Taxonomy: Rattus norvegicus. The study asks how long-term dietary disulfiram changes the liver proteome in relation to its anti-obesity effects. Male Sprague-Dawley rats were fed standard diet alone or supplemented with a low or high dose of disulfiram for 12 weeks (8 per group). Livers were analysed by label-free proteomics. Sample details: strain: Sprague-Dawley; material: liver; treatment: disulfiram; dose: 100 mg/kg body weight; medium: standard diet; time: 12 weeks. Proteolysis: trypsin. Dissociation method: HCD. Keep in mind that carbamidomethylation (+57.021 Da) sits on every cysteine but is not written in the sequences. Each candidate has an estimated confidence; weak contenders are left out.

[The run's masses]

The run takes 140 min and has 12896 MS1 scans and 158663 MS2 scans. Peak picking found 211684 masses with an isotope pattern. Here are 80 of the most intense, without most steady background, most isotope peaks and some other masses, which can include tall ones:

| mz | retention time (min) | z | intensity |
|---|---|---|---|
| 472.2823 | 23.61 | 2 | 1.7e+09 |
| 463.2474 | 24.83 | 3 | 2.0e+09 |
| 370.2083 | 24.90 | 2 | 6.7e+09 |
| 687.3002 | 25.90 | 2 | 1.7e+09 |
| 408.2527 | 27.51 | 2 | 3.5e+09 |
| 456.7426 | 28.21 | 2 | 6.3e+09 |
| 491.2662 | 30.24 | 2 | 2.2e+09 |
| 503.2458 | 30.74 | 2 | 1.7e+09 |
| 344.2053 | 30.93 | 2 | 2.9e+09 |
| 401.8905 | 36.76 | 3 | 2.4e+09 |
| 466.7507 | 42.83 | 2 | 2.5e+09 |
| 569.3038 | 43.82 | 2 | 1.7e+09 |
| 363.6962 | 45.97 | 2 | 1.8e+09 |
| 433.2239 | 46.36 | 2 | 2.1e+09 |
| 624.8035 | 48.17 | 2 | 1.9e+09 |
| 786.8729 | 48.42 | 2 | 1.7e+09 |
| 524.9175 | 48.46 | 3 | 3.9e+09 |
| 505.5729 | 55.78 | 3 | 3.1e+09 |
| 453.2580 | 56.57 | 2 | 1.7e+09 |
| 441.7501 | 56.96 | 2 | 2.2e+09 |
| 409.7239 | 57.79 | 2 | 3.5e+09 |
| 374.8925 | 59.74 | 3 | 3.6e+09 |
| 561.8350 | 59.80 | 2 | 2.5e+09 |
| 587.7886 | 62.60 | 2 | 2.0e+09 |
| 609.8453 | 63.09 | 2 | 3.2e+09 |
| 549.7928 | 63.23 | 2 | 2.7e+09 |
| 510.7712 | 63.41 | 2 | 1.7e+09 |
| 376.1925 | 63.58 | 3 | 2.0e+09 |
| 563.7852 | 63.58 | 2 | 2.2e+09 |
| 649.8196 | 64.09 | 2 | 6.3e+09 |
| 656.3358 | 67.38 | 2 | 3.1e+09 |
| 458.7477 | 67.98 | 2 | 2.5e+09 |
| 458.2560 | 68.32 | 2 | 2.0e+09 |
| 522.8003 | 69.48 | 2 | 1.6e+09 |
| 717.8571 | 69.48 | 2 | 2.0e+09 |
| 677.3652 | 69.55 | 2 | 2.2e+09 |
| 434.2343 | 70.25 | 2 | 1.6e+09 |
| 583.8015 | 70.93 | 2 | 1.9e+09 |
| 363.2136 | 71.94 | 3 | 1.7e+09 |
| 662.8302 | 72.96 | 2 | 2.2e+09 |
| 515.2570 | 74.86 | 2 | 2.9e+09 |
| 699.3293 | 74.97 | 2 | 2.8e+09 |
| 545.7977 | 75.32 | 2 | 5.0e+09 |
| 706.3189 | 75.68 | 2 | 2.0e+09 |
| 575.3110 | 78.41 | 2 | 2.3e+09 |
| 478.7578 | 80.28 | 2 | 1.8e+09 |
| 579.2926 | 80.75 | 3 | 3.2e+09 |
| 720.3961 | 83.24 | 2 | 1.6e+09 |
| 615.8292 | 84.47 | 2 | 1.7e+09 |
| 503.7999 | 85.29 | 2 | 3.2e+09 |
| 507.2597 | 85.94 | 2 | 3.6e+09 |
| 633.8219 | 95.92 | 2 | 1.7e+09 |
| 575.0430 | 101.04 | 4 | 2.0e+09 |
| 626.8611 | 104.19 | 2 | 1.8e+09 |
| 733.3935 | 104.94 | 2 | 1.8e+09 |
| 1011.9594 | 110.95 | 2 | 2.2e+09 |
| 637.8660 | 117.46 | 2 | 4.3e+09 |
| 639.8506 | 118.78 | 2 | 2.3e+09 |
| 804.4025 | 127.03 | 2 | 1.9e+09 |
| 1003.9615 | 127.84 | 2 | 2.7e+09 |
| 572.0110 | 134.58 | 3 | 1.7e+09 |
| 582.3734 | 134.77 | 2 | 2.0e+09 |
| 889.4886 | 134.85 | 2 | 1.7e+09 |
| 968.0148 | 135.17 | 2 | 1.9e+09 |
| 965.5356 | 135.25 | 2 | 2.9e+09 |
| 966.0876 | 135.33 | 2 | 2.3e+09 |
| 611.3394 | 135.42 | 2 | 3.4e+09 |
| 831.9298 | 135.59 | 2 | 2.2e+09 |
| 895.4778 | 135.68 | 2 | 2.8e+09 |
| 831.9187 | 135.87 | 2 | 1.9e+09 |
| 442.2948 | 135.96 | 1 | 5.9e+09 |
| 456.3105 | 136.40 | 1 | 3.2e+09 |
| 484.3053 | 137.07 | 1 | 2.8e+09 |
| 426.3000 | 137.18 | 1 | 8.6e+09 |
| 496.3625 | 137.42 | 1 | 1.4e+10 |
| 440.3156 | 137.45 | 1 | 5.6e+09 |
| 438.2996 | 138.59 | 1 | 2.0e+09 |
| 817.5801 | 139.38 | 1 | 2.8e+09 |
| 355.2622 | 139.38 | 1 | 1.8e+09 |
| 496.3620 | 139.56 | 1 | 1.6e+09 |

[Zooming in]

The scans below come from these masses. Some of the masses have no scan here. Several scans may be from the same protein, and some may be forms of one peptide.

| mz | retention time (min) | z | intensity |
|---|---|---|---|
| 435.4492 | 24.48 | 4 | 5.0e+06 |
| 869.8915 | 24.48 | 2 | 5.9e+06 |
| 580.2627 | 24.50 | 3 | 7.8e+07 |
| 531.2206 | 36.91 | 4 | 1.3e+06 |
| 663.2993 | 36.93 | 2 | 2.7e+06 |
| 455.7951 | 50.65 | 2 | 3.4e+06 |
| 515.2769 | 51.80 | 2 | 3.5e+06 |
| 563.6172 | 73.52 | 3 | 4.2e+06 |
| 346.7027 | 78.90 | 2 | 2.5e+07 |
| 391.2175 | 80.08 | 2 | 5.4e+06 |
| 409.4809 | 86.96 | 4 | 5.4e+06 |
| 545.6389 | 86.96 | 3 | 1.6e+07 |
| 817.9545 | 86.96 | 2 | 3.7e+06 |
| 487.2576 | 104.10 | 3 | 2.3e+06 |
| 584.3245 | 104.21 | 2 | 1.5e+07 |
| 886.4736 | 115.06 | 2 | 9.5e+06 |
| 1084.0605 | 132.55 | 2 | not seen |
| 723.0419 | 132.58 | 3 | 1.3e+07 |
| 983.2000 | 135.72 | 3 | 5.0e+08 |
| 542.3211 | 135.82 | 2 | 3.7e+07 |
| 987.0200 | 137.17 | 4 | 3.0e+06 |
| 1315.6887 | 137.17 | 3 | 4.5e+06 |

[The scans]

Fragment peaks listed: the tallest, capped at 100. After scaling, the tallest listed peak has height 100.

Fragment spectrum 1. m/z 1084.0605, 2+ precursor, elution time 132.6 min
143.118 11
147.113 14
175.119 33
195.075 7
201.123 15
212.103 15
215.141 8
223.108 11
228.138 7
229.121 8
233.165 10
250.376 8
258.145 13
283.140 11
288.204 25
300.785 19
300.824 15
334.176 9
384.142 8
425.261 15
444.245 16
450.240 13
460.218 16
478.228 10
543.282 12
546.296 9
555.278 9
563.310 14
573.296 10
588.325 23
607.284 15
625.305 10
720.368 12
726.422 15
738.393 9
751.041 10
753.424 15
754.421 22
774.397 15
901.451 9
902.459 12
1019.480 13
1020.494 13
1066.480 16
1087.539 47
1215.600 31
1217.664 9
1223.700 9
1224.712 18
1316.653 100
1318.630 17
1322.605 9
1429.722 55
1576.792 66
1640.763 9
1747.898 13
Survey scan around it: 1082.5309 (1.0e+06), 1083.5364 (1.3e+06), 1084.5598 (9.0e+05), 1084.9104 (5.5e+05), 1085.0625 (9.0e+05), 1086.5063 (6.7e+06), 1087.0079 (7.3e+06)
Possible identities:
#1 GLSYGIFITQGQQWYHLR - 99%
Source protein: Sterol 26-hydroxylase, mitochondrial (Cyp27a1, P17178)
What each peak is: 175.119 = y1 | 288.204 = y2 | 425.261 = y3 | 588.325 = y4 | 774.397 = y5 | 902.459 = y6 | 1087.539 = y8 | 1215.600 = y9 | 1316.653 = y10 | 1429.722 = y11 | 1576.792 = y12 | 258.145 = b3 | 478.228 = b5 | 738.393 = b7 | 460.218 = b5-H2O | 573.296 = b6-H2O | 720.368 = b7-H2O | 143.118 = a2 | 201.123 = internal LS | 334.176 = internal YGI

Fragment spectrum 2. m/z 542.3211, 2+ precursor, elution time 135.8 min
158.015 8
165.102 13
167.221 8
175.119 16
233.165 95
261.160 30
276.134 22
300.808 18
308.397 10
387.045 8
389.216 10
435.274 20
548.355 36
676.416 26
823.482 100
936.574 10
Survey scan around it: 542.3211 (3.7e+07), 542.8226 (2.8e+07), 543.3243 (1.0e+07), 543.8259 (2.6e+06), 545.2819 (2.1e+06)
Possible identities:
#1 FLFQLFLR - 99%
Source protein: Sterol 26-hydroxylase, mitochondrial (Cyp27a1, P17178)
What each peak is: 175.119 = y1 | 435.274 = y3 | 548.355 = y4 | 676.416 = y5 | 823.482 = y6 | 936.574 = y7 | 261.160 = b2 | 233.165 = a2 | 276.134 = internal FQ | 389.216 = internal LFQ

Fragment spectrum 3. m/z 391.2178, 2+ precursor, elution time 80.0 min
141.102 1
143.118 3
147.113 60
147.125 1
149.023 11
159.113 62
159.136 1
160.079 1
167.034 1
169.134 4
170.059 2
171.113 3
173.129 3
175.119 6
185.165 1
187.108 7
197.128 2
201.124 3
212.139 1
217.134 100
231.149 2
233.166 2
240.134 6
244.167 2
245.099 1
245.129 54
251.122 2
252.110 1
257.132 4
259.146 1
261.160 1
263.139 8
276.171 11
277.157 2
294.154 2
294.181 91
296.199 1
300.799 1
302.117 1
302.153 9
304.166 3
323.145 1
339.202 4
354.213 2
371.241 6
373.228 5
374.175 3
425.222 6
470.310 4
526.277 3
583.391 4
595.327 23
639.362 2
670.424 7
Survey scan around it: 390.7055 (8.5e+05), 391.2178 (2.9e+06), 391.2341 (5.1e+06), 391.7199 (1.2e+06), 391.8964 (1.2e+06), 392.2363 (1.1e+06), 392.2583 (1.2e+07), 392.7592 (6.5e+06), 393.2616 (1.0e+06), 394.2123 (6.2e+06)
Possible identities:
#1 SVGLMFK - 80%
#2 something unlisted - 20%
Source protein: Sterol 26-hydroxylase, mitochondrial (Cyp27a1, P17178), if the peptide is right
What each peak is: 147.113 = y1 | 294.181 = y2 | 425.222 = y3 | 595.327 = y5 | 187.108 = b2 | 276.171 = y2-H2O | 277.157 = y2-NH3 | 339.202 = b4-H2O | 159.113 = a2 | 143.118 = internal GL-CO | 171.113 = internal GL | 302.153 = internal GLM

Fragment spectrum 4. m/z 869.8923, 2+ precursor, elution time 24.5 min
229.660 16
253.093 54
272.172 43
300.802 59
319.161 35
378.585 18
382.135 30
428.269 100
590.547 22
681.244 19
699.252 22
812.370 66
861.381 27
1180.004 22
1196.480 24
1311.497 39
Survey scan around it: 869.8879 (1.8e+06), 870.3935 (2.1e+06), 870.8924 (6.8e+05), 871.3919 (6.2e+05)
Possible identities:
#1 DHESTEGPGTGQDRPR - 90%
Source protein: Sterol 26-hydroxylase, mitochondrial (Cyp27a1, P17178)
What each peak is: 272.172 = y2 | 428.269 = y3 | 812.370 = y15++ | 253.093 = b2 | 382.135 = b3 | 699.252 = b6 | 1196.480 = b12 | 1311.497 = b13 | 681.244 = b6-H2O | 861.381 = prec-NH3++

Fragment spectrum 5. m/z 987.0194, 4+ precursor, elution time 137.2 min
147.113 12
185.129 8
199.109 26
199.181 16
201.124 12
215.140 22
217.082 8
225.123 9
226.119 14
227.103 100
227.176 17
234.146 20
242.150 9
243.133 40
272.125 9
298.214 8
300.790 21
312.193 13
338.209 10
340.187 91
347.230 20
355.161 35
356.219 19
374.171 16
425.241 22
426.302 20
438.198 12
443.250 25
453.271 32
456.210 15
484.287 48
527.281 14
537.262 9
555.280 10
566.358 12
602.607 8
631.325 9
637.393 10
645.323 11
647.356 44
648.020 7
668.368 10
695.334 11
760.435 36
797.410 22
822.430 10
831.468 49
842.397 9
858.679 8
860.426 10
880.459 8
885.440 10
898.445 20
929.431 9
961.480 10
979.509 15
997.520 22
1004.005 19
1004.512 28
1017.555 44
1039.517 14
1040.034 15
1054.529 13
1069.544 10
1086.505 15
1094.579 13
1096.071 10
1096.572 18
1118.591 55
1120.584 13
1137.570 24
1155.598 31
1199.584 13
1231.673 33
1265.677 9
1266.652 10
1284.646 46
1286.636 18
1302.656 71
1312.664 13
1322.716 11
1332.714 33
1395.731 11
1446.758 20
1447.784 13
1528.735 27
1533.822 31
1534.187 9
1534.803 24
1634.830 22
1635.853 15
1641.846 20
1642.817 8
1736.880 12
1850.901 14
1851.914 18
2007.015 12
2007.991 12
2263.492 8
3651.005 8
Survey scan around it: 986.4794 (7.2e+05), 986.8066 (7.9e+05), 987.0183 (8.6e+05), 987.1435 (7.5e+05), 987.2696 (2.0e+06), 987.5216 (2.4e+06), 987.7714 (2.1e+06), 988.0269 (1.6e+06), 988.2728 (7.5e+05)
Possible identities:
#1 ELLSPQETVGTFPELILAGVDTTSNTLTWALYHLSK - 99%
Source protein: Sterol 26-hydroxylase, mitochondrial (Cyp27a1, P17178)
What each peak is: 147.113 = y1 | 234.146 = y2 | 347.230 = y3 | 484.287 = y4 | 647.356 = y5 | 760.435 = y6 | 831.468 = y7 | 1017.555 = y8 | 1118.591 = y9 | 1231.673 = y10 | 1332.714 = y11 | 1446.758 = y12 | 1533.822 = y13 | 1634.830 = y14 | 1850.901 = y16 | 2007.015 = y18 | 1004.005 = y18++ | 1039.517 = y19++ | 1096.071 = y20++ | 1395.731 = y25++ | 243.133 = b2 | 356.219 = b3 | 443.250 = b4 | 668.368 = b6 | 797.410 = b7 | 898.445 = b8 | 997.520 = b9 | 1054.529 = b10 | 1155.598 = b11 | 1302.656 = b12 | 1528.735 = b14 | 1641.846 = b15 | 225.123 = b2-H2O | 338.209 = b3-H2O | 425.241 = b4-H2O | 979.509 = b9-H2O | 1137.570 = b11-H2O | 1284.646 = b12-H2O | 1736.880 = b16-H2O | 215.140 = a2 | 185.129 = internal LA | 199.109 = internal PE-CO | 199.181 = internal LL-CO | 201.124 = internal LS | 217.082 = internal DT | 226.119 = internal PQ | 227.103 = internal PE | 227.176 = internal LL | 242.150 = internal LAG | 272.125 = internal GVD | 298.214 = internal ILA | 340.187 = internal PEL | 355.161 = internal PQE | 374.171 = internal FPE | 453.271 = internal PELI | 456.210 = internal PQET | 555.280 = internal PQETV | 566.358 = internal PELIL | 637.393 = internal PELILA | 1004.512 = y18++ iso1 | 1096.572 = y20++ iso1 | 1851.914 = y16 iso1

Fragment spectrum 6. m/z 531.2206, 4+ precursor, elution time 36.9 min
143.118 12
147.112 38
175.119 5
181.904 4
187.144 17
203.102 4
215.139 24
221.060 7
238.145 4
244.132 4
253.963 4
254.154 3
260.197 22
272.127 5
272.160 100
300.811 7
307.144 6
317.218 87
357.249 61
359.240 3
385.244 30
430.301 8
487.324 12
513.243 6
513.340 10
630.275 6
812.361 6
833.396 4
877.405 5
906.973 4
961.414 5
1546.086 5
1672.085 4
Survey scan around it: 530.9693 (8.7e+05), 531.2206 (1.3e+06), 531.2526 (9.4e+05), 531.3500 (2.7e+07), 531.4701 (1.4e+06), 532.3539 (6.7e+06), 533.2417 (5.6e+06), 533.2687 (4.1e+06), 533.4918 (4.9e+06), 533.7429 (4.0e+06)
Possible identities: unassigned

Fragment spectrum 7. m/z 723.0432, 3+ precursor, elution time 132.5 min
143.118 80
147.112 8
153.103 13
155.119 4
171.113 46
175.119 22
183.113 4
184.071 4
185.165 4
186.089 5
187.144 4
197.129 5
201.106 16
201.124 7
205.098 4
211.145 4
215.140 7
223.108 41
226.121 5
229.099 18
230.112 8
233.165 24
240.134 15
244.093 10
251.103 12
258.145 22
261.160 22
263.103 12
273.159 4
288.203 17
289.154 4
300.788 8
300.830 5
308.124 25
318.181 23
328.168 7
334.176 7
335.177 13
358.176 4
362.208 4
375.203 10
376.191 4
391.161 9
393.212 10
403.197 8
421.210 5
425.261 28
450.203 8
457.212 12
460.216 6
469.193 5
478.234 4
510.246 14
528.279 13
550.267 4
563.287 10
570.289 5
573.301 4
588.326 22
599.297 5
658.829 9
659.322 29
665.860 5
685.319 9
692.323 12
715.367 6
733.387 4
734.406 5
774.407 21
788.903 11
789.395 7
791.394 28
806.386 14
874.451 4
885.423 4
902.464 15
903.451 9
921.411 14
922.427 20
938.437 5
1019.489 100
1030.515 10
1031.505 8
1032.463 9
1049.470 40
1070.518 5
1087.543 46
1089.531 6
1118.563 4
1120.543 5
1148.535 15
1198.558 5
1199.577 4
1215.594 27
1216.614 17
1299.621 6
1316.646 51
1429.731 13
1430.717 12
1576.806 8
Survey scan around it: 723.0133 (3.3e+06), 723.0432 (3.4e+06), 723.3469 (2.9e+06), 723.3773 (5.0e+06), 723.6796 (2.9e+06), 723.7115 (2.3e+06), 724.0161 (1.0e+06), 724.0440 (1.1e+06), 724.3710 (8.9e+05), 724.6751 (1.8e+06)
Same neutral mass as scan 1, at another charge and at about the same time. Recurring here: scan 1's y4, y5, y6, y8, y9, y10, y11 and y12.
Possible identities:
#1 GLSYGIFITQGQQWYHLR - 99%
Source protein: Sterol 26-hydroxylase, mitochondrial (Cyp27a1, P17178)
What each peak is: 175.119 = y1 | 288.203 = y2 | 425.261 = y3 | 588.326 = y4 | 774.407 = y5 | 902.464 = y6 | 1030.515 = y7 | 1087.543 = y8 | 1215.594 = y9 | 1316.646 = y10 | 658.829 = y10++ | 1429.731 = y11 | 715.367 = y11++ | 1576.806 = y12 | 788.903 = y12++ | 171.113 = b2 | 258.145 = b3 | 421.210 = b4 | 478.234 = b5 | 1070.518 = y8-NH3 | 1198.558 = y9-NH3 | 1299.621 = y10-NH3 | 153.103 = b2-H2O | 240.134 = b3-H2O | 403.197 = b4-H2O | 460.216 = b5-H2O | 573.301 = b6-H2O | 143.118 = a2 | 393.212 = a4 | 308.124 = internal SYG | 318.181 = internal GIF | 334.176 = internal YGI | 362.208 = internal FIT

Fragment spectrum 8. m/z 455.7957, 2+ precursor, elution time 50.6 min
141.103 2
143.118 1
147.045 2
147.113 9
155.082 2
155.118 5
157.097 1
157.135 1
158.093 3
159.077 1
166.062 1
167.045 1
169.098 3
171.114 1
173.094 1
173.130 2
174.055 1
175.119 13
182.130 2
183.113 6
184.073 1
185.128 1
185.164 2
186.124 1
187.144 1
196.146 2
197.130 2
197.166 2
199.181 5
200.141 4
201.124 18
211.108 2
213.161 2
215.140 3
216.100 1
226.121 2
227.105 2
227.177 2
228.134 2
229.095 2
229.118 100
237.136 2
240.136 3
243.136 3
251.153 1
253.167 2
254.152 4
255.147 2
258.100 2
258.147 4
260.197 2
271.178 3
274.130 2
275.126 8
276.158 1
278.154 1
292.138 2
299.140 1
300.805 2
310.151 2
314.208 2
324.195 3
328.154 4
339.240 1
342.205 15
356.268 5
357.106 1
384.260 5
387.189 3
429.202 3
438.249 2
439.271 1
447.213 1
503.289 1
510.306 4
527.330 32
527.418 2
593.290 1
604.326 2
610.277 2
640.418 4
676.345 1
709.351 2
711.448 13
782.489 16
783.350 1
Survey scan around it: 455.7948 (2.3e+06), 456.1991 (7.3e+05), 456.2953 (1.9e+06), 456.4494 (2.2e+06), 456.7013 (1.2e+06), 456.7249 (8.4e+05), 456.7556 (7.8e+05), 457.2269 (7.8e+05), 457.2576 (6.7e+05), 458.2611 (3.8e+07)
Possible identities:
#1 KAAIPAALR - 99%
Source protein: Sterol 26-hydroxylase, mitochondrial (Cyp27a1, P17178)
What each peak is: 175.119 = y1 | 527.330 = y5 | 640.418 = y6 | 711.448 = y7 | 782.489 = y8 | 200.141 = b2 | 271.178 = b3 | 384.260 = b4 | 158.093 = y1-NH3 | 510.306 = y5-NH3 | 182.130 = b2-H2O | 183.113 = b2-NH3 | 253.167 = b3-H2O | 254.152 = b3-NH3 | 356.268 = a4 | 240.136 = internal PAA

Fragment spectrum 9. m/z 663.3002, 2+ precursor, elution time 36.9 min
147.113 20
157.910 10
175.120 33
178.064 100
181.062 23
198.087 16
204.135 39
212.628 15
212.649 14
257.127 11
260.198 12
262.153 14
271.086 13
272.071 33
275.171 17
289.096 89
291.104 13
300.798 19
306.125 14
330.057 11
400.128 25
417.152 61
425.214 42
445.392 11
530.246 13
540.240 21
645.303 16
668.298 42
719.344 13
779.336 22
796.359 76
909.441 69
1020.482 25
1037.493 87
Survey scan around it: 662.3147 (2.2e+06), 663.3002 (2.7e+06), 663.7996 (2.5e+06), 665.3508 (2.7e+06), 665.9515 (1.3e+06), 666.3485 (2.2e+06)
Possible identities:
#1 CQQLQQDYSR - 99%
Source protein: CDK5 regulatory subunit-associated protein 3 (Cdk5rap3, Q9JLH7)
What each peak is: 175.120 = y1 | 262.153 = y2 | 425.214 = y3 | 540.240 = y4 | 668.298 = y5 | 796.359 = y6 | 909.441 = y7 | 1037.493 = y8 | 289.096 = b2 | 417.152 = b3 | 530.246 = b4 | 779.336 = y6-NH3 | 1020.482 = y8-NH3 | 271.086 = b2-H2O | 272.071 = b2-NH3 | 400.128 = b3-NH3

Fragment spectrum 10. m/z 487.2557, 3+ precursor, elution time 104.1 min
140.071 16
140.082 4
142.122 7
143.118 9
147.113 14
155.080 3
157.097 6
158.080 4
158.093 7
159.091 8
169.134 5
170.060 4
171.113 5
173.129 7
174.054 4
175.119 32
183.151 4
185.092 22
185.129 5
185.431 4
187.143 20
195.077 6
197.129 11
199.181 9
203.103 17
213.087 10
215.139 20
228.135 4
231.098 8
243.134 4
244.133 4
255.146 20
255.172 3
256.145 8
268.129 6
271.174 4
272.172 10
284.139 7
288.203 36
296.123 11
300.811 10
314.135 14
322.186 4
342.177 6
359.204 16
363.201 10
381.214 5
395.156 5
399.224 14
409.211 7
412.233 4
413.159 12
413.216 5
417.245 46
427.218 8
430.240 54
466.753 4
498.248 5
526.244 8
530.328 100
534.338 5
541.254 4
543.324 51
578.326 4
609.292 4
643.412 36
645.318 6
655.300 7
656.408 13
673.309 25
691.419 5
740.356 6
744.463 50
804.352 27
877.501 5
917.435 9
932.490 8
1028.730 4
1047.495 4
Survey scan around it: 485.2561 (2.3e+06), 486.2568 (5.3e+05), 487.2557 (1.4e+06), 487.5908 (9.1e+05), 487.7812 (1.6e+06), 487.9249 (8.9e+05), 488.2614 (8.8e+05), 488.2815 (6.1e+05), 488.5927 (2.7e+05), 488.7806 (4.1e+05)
Possible identities:
#1 M(ox)QHLFMILASPR - 99%
Source protein: a variant or close relative of CDK5 regulatory subunit-associated protein 3 (Cdk5rap3, Q9JLH7)
What each peak is: 175.119 = y1 | 272.172 = y2 | 359.204 = y3 | 430.240 = y4 | 543.324 = y5 | 656.408 = y6 | 413.159 = b3 | 526.244 = b4 | 673.309 = b5 | 804.352 = b6 | 917.435 = b7 | 158.093 = y1-NH3 | 255.146 = y2-NH3 | 342.177 = y3-NH3 | 412.233 = y4-H2O | 413.216 = y4-NH3 | 655.300 = b5-H2O | 740.356 = b6-CH4SO | 498.248 = a4 | 645.318 = a5

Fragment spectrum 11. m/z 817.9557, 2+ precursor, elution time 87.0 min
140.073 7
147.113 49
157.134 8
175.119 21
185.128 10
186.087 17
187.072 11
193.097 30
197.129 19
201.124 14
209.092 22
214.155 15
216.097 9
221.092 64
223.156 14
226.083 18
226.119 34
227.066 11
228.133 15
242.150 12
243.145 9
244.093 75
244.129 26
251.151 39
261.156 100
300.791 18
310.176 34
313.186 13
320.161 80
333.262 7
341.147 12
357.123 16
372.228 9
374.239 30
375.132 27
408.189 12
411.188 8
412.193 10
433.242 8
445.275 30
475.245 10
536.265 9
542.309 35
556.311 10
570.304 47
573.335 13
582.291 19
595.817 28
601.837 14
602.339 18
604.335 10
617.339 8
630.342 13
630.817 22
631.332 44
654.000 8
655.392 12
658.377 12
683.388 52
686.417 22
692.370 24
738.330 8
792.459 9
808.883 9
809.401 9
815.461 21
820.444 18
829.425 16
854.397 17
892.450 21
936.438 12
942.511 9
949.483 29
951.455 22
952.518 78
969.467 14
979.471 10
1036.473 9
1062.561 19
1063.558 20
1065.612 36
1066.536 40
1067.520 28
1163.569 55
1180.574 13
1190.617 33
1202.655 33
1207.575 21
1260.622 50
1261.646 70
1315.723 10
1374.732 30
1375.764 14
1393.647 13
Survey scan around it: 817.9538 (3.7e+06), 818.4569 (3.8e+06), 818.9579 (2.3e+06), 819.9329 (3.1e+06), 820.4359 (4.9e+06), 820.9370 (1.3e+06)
Possible identities:
#1 GYVLHLHELQALNK - 99%
Source protein: Sterol 26-hydroxylase, mitochondrial (Cyp27a1, P17178)
What each peak is: 147.113 = y1 | 261.156 = y2 | 374.239 = y3 | 445.275 = y4 | 573.335 = y5 | 686.417 = y6 | 815.461 = y7 | 952.518 = y8 | 1065.612 = y9 | 1202.655 = y10 | 601.837 = y10++ | 1315.723 = y11 | 658.377 = y11++ | 221.092 = b2 | 320.161 = b3 | 433.242 = b4 | 570.304 = b5 | 683.388 = b6 | 820.444 = b7 | 949.483 = b8 | 475.245 = b8++ | 1062.561 = b9 | 1190.617 = b10 | 595.817 = b10++ | 1261.646 = b11 | 631.332 = b11++ | 1374.732 = b12 | 243.145 = y2-H2O | 244.129 = y2-NH3 | 556.311 = y5-NH3 | 193.097 = a2 | 542.309 = a5 | 655.392 = a6 | 157.134 = internal AL-CO | 185.128 = internal AL | 214.155 = internal LQ-CO | 223.156 = internal LH-CO | 228.133 = internal LN | 242.150 = internal LQ | 251.151 = internal LH | 313.186 = internal LQA | 602.339 = y10++ iso1 | 1063.558 = b9 iso1

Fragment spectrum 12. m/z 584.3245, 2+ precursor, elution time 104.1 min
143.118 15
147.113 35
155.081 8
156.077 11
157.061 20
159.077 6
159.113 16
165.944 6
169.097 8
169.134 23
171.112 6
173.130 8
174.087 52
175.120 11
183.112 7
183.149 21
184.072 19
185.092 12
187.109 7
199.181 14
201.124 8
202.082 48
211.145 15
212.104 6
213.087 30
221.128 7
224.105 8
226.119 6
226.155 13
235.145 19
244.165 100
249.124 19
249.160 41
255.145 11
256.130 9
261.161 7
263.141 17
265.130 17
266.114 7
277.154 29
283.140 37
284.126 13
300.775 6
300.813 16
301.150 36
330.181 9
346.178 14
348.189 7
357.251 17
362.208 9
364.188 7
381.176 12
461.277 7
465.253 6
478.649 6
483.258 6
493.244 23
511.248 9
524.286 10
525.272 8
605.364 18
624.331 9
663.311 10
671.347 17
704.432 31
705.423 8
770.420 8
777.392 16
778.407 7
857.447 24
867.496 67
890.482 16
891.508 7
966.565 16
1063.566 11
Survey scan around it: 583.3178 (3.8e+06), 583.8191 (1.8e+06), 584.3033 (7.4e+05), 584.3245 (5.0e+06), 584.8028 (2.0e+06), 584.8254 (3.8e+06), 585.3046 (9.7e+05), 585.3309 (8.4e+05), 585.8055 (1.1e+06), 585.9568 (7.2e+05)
Possible identities:
#1 NSVYVTFLPK - 99%
Source protein: Sterol 26-hydroxylase, mitochondrial (Cyp27a1, P17178)
What each peak is: 147.113 = y1 | 244.165 = y2 | 357.251 = y3 | 605.364 = y5 | 704.432 = y6 | 867.496 = y7 | 966.565 = y8 | 202.082 = b2 | 301.150 = b3 | 226.155 = y2-H2O | 184.072 = b2-H2O | 283.140 = b3-H2O | 284.126 = b3-NH3 | 174.087 = a2 | 330.181 = internal VTF-H2O | 346.178 = internal YVT-H2O | 348.189 = internal VTF | 362.208 = internal VYV | 364.188 = internal YVT | 461.277 = internal VTFL

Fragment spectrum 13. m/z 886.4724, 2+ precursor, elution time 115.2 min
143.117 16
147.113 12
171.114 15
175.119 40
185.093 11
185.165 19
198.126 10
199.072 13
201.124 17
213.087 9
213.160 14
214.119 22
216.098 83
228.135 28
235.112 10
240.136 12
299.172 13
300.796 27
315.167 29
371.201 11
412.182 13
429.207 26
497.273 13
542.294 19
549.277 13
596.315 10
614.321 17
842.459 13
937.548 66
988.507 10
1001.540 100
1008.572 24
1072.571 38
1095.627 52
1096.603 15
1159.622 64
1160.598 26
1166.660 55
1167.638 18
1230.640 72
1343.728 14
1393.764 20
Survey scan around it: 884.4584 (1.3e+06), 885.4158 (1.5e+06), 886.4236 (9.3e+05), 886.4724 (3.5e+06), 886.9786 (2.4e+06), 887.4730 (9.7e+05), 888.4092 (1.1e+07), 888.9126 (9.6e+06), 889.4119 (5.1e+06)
Possible identities:
#1 TNVNLASAPLLEQVM(ox)R - 99%
Source protein: Sterol 26-hydroxylase, mitochondrial (Cyp27a1, P17178)
What each peak is: 175.119 = y1 | 549.277 = y4 | 1001.540 = y8 | 1072.571 = y9 | 1159.622 = y10 | 1230.640 = y11 | 1343.728 = y12 | 216.098 = b2 | 315.167 = b3 | 429.207 = b4 | 542.294 = b5 | 614.321 = y5-CH4SO | 937.548 = y8-CH4SO | 199.072 = b2-NH3 | 412.182 = b4-NH3 | 596.315 = b6-NH3 | 214.119 = internal NV | 228.135 = internal NL | 299.172 = internal NLA

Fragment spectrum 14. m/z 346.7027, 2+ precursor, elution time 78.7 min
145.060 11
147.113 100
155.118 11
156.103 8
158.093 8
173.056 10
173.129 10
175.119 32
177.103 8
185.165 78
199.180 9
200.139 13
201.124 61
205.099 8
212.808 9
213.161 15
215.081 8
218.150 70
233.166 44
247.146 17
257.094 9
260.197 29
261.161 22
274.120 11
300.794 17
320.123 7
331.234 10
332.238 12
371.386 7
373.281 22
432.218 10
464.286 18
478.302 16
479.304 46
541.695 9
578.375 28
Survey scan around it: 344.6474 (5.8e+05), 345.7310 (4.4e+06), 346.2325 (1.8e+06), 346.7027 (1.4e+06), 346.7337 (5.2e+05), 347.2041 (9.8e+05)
Possible identities: unknown

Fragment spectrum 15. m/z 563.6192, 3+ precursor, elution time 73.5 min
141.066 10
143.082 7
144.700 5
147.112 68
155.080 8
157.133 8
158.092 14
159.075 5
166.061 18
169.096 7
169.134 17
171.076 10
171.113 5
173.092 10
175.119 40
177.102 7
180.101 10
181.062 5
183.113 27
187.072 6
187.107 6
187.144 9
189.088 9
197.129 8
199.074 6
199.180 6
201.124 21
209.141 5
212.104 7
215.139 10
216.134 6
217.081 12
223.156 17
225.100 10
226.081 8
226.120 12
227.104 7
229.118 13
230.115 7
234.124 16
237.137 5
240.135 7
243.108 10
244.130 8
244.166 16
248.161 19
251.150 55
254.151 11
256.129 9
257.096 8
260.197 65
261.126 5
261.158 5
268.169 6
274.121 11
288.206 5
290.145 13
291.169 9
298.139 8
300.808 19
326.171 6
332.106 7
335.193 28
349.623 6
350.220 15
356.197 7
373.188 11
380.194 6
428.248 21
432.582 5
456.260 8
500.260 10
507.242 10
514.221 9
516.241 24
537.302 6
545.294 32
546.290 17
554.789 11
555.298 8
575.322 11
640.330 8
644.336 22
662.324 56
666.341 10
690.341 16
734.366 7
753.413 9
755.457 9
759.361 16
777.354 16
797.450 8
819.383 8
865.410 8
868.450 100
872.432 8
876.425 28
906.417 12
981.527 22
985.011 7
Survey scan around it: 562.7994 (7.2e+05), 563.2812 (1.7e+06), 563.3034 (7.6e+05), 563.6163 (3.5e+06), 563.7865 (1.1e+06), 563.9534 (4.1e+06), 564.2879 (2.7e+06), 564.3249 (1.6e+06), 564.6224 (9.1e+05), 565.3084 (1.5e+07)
Possible identities:
#1 ETKPVEVSEDFPSPK - 90%
Source protein: Dpy-19 like C-mannosyltransferase 3 (Dpy19l3, D4A9G5)
What each peak is: 147.112 = y1 | 244.166 = y2 | 428.248 = y4 | 575.322 = y5 | 690.341 = y6 | 819.383 = y7 | 906.417 = y8 | 180.101 = b3++ | 500.260 = b9++ | 537.302 = b5-H2O | 666.341 = b6-H2O

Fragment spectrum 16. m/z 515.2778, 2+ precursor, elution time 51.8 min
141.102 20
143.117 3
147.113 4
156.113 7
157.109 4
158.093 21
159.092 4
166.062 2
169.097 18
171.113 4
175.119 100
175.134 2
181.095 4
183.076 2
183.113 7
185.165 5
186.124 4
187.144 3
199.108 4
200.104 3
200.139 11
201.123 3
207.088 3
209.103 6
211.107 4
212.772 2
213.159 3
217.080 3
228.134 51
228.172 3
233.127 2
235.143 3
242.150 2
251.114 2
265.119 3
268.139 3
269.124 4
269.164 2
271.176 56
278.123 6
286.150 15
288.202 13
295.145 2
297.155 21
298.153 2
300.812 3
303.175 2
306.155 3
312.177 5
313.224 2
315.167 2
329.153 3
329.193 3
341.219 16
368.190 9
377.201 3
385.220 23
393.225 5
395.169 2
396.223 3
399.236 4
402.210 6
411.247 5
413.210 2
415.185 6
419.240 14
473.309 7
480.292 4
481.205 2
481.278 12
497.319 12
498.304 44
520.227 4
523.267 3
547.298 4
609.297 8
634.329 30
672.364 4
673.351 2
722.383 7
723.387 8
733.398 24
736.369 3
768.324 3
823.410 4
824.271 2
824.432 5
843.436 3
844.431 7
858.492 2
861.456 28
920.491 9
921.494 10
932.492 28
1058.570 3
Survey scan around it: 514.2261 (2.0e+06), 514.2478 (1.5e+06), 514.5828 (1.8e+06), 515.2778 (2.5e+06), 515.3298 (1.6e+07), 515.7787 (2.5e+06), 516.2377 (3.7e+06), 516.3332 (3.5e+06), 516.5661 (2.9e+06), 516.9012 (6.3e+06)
Possible identities: unassigned

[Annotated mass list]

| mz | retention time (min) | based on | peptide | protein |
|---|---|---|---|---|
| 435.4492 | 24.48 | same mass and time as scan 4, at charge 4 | DHESTEGPGTGQDRPR | Cyp27a1 |
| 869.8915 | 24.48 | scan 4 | DHESTEGPGTGQDRPR | Cyp27a1 |
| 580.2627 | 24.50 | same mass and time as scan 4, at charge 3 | DHESTEGPGTGQDRPR | Cyp27a1 |
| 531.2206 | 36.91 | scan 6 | unlabelled | - |
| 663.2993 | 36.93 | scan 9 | CQQLQQDYSR | Cdk5rap3 |
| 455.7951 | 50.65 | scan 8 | KAAIPAALR | Cyp27a1 |
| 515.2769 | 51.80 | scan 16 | unlabelled | - |
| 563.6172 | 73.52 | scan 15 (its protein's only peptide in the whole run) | ETKPVEVSEDFPSPK | Dpy19l3 (rests on one peptide) |
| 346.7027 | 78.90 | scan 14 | unlabelled | - |
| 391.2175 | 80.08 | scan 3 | SVGLMFK (uncertain) | Cyp27a1, if the peptide is right |
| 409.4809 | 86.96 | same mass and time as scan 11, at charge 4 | GYVLHLHELQALNK | Cyp27a1 |
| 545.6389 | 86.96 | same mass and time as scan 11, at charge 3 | GYVLHLHELQALNK | Cyp27a1 |
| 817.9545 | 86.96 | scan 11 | GYVLHLHELQALNK | Cyp27a1 |
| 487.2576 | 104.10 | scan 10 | M(ox)QHLFMILASPR | a variant or close relative of Cdk5rap3 |
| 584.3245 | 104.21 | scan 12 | NSVYVTFLPK | Cyp27a1 |
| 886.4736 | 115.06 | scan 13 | TNVNLASAPLLEQVM(ox)R | Cyp27a1 |
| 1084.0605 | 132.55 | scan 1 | GLSYGIFITQGQQWYHLR | Cyp27a1 |
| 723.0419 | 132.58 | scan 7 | GLSYGIFITQGQQWYHLR | Cyp27a1 |
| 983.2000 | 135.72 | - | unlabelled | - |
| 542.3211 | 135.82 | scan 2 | FLFQLFLR | Cyp27a1 |
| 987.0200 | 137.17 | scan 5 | ELLSPQETVGTFPELILAGVDTTSNTLTWALYHLSK | Cyp27a1 |
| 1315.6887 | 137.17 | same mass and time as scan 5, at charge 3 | ELLSPQETVGTFPELILAGVDTTSNTLTWALYHLSK | Cyp27a1 |

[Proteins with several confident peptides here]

- Scans 1, 2, 4, 5, 7, 8, 11, 12 and 13: 8 peptides of Sterol 26-hydroxylase, mitochondrial (Cyp27a1, P17178). These scans cover residues 31-55, 70-91, 106-121, 143-160, 252-261 and 320-355 of its 533 residues. Scan 3 may belong here too.
- Scans 9 and 10: 2 peptides of CDK5 regulatory subunit-associated protein 3 (Cdk5rap3, Q9JLH7) or of its close relatives.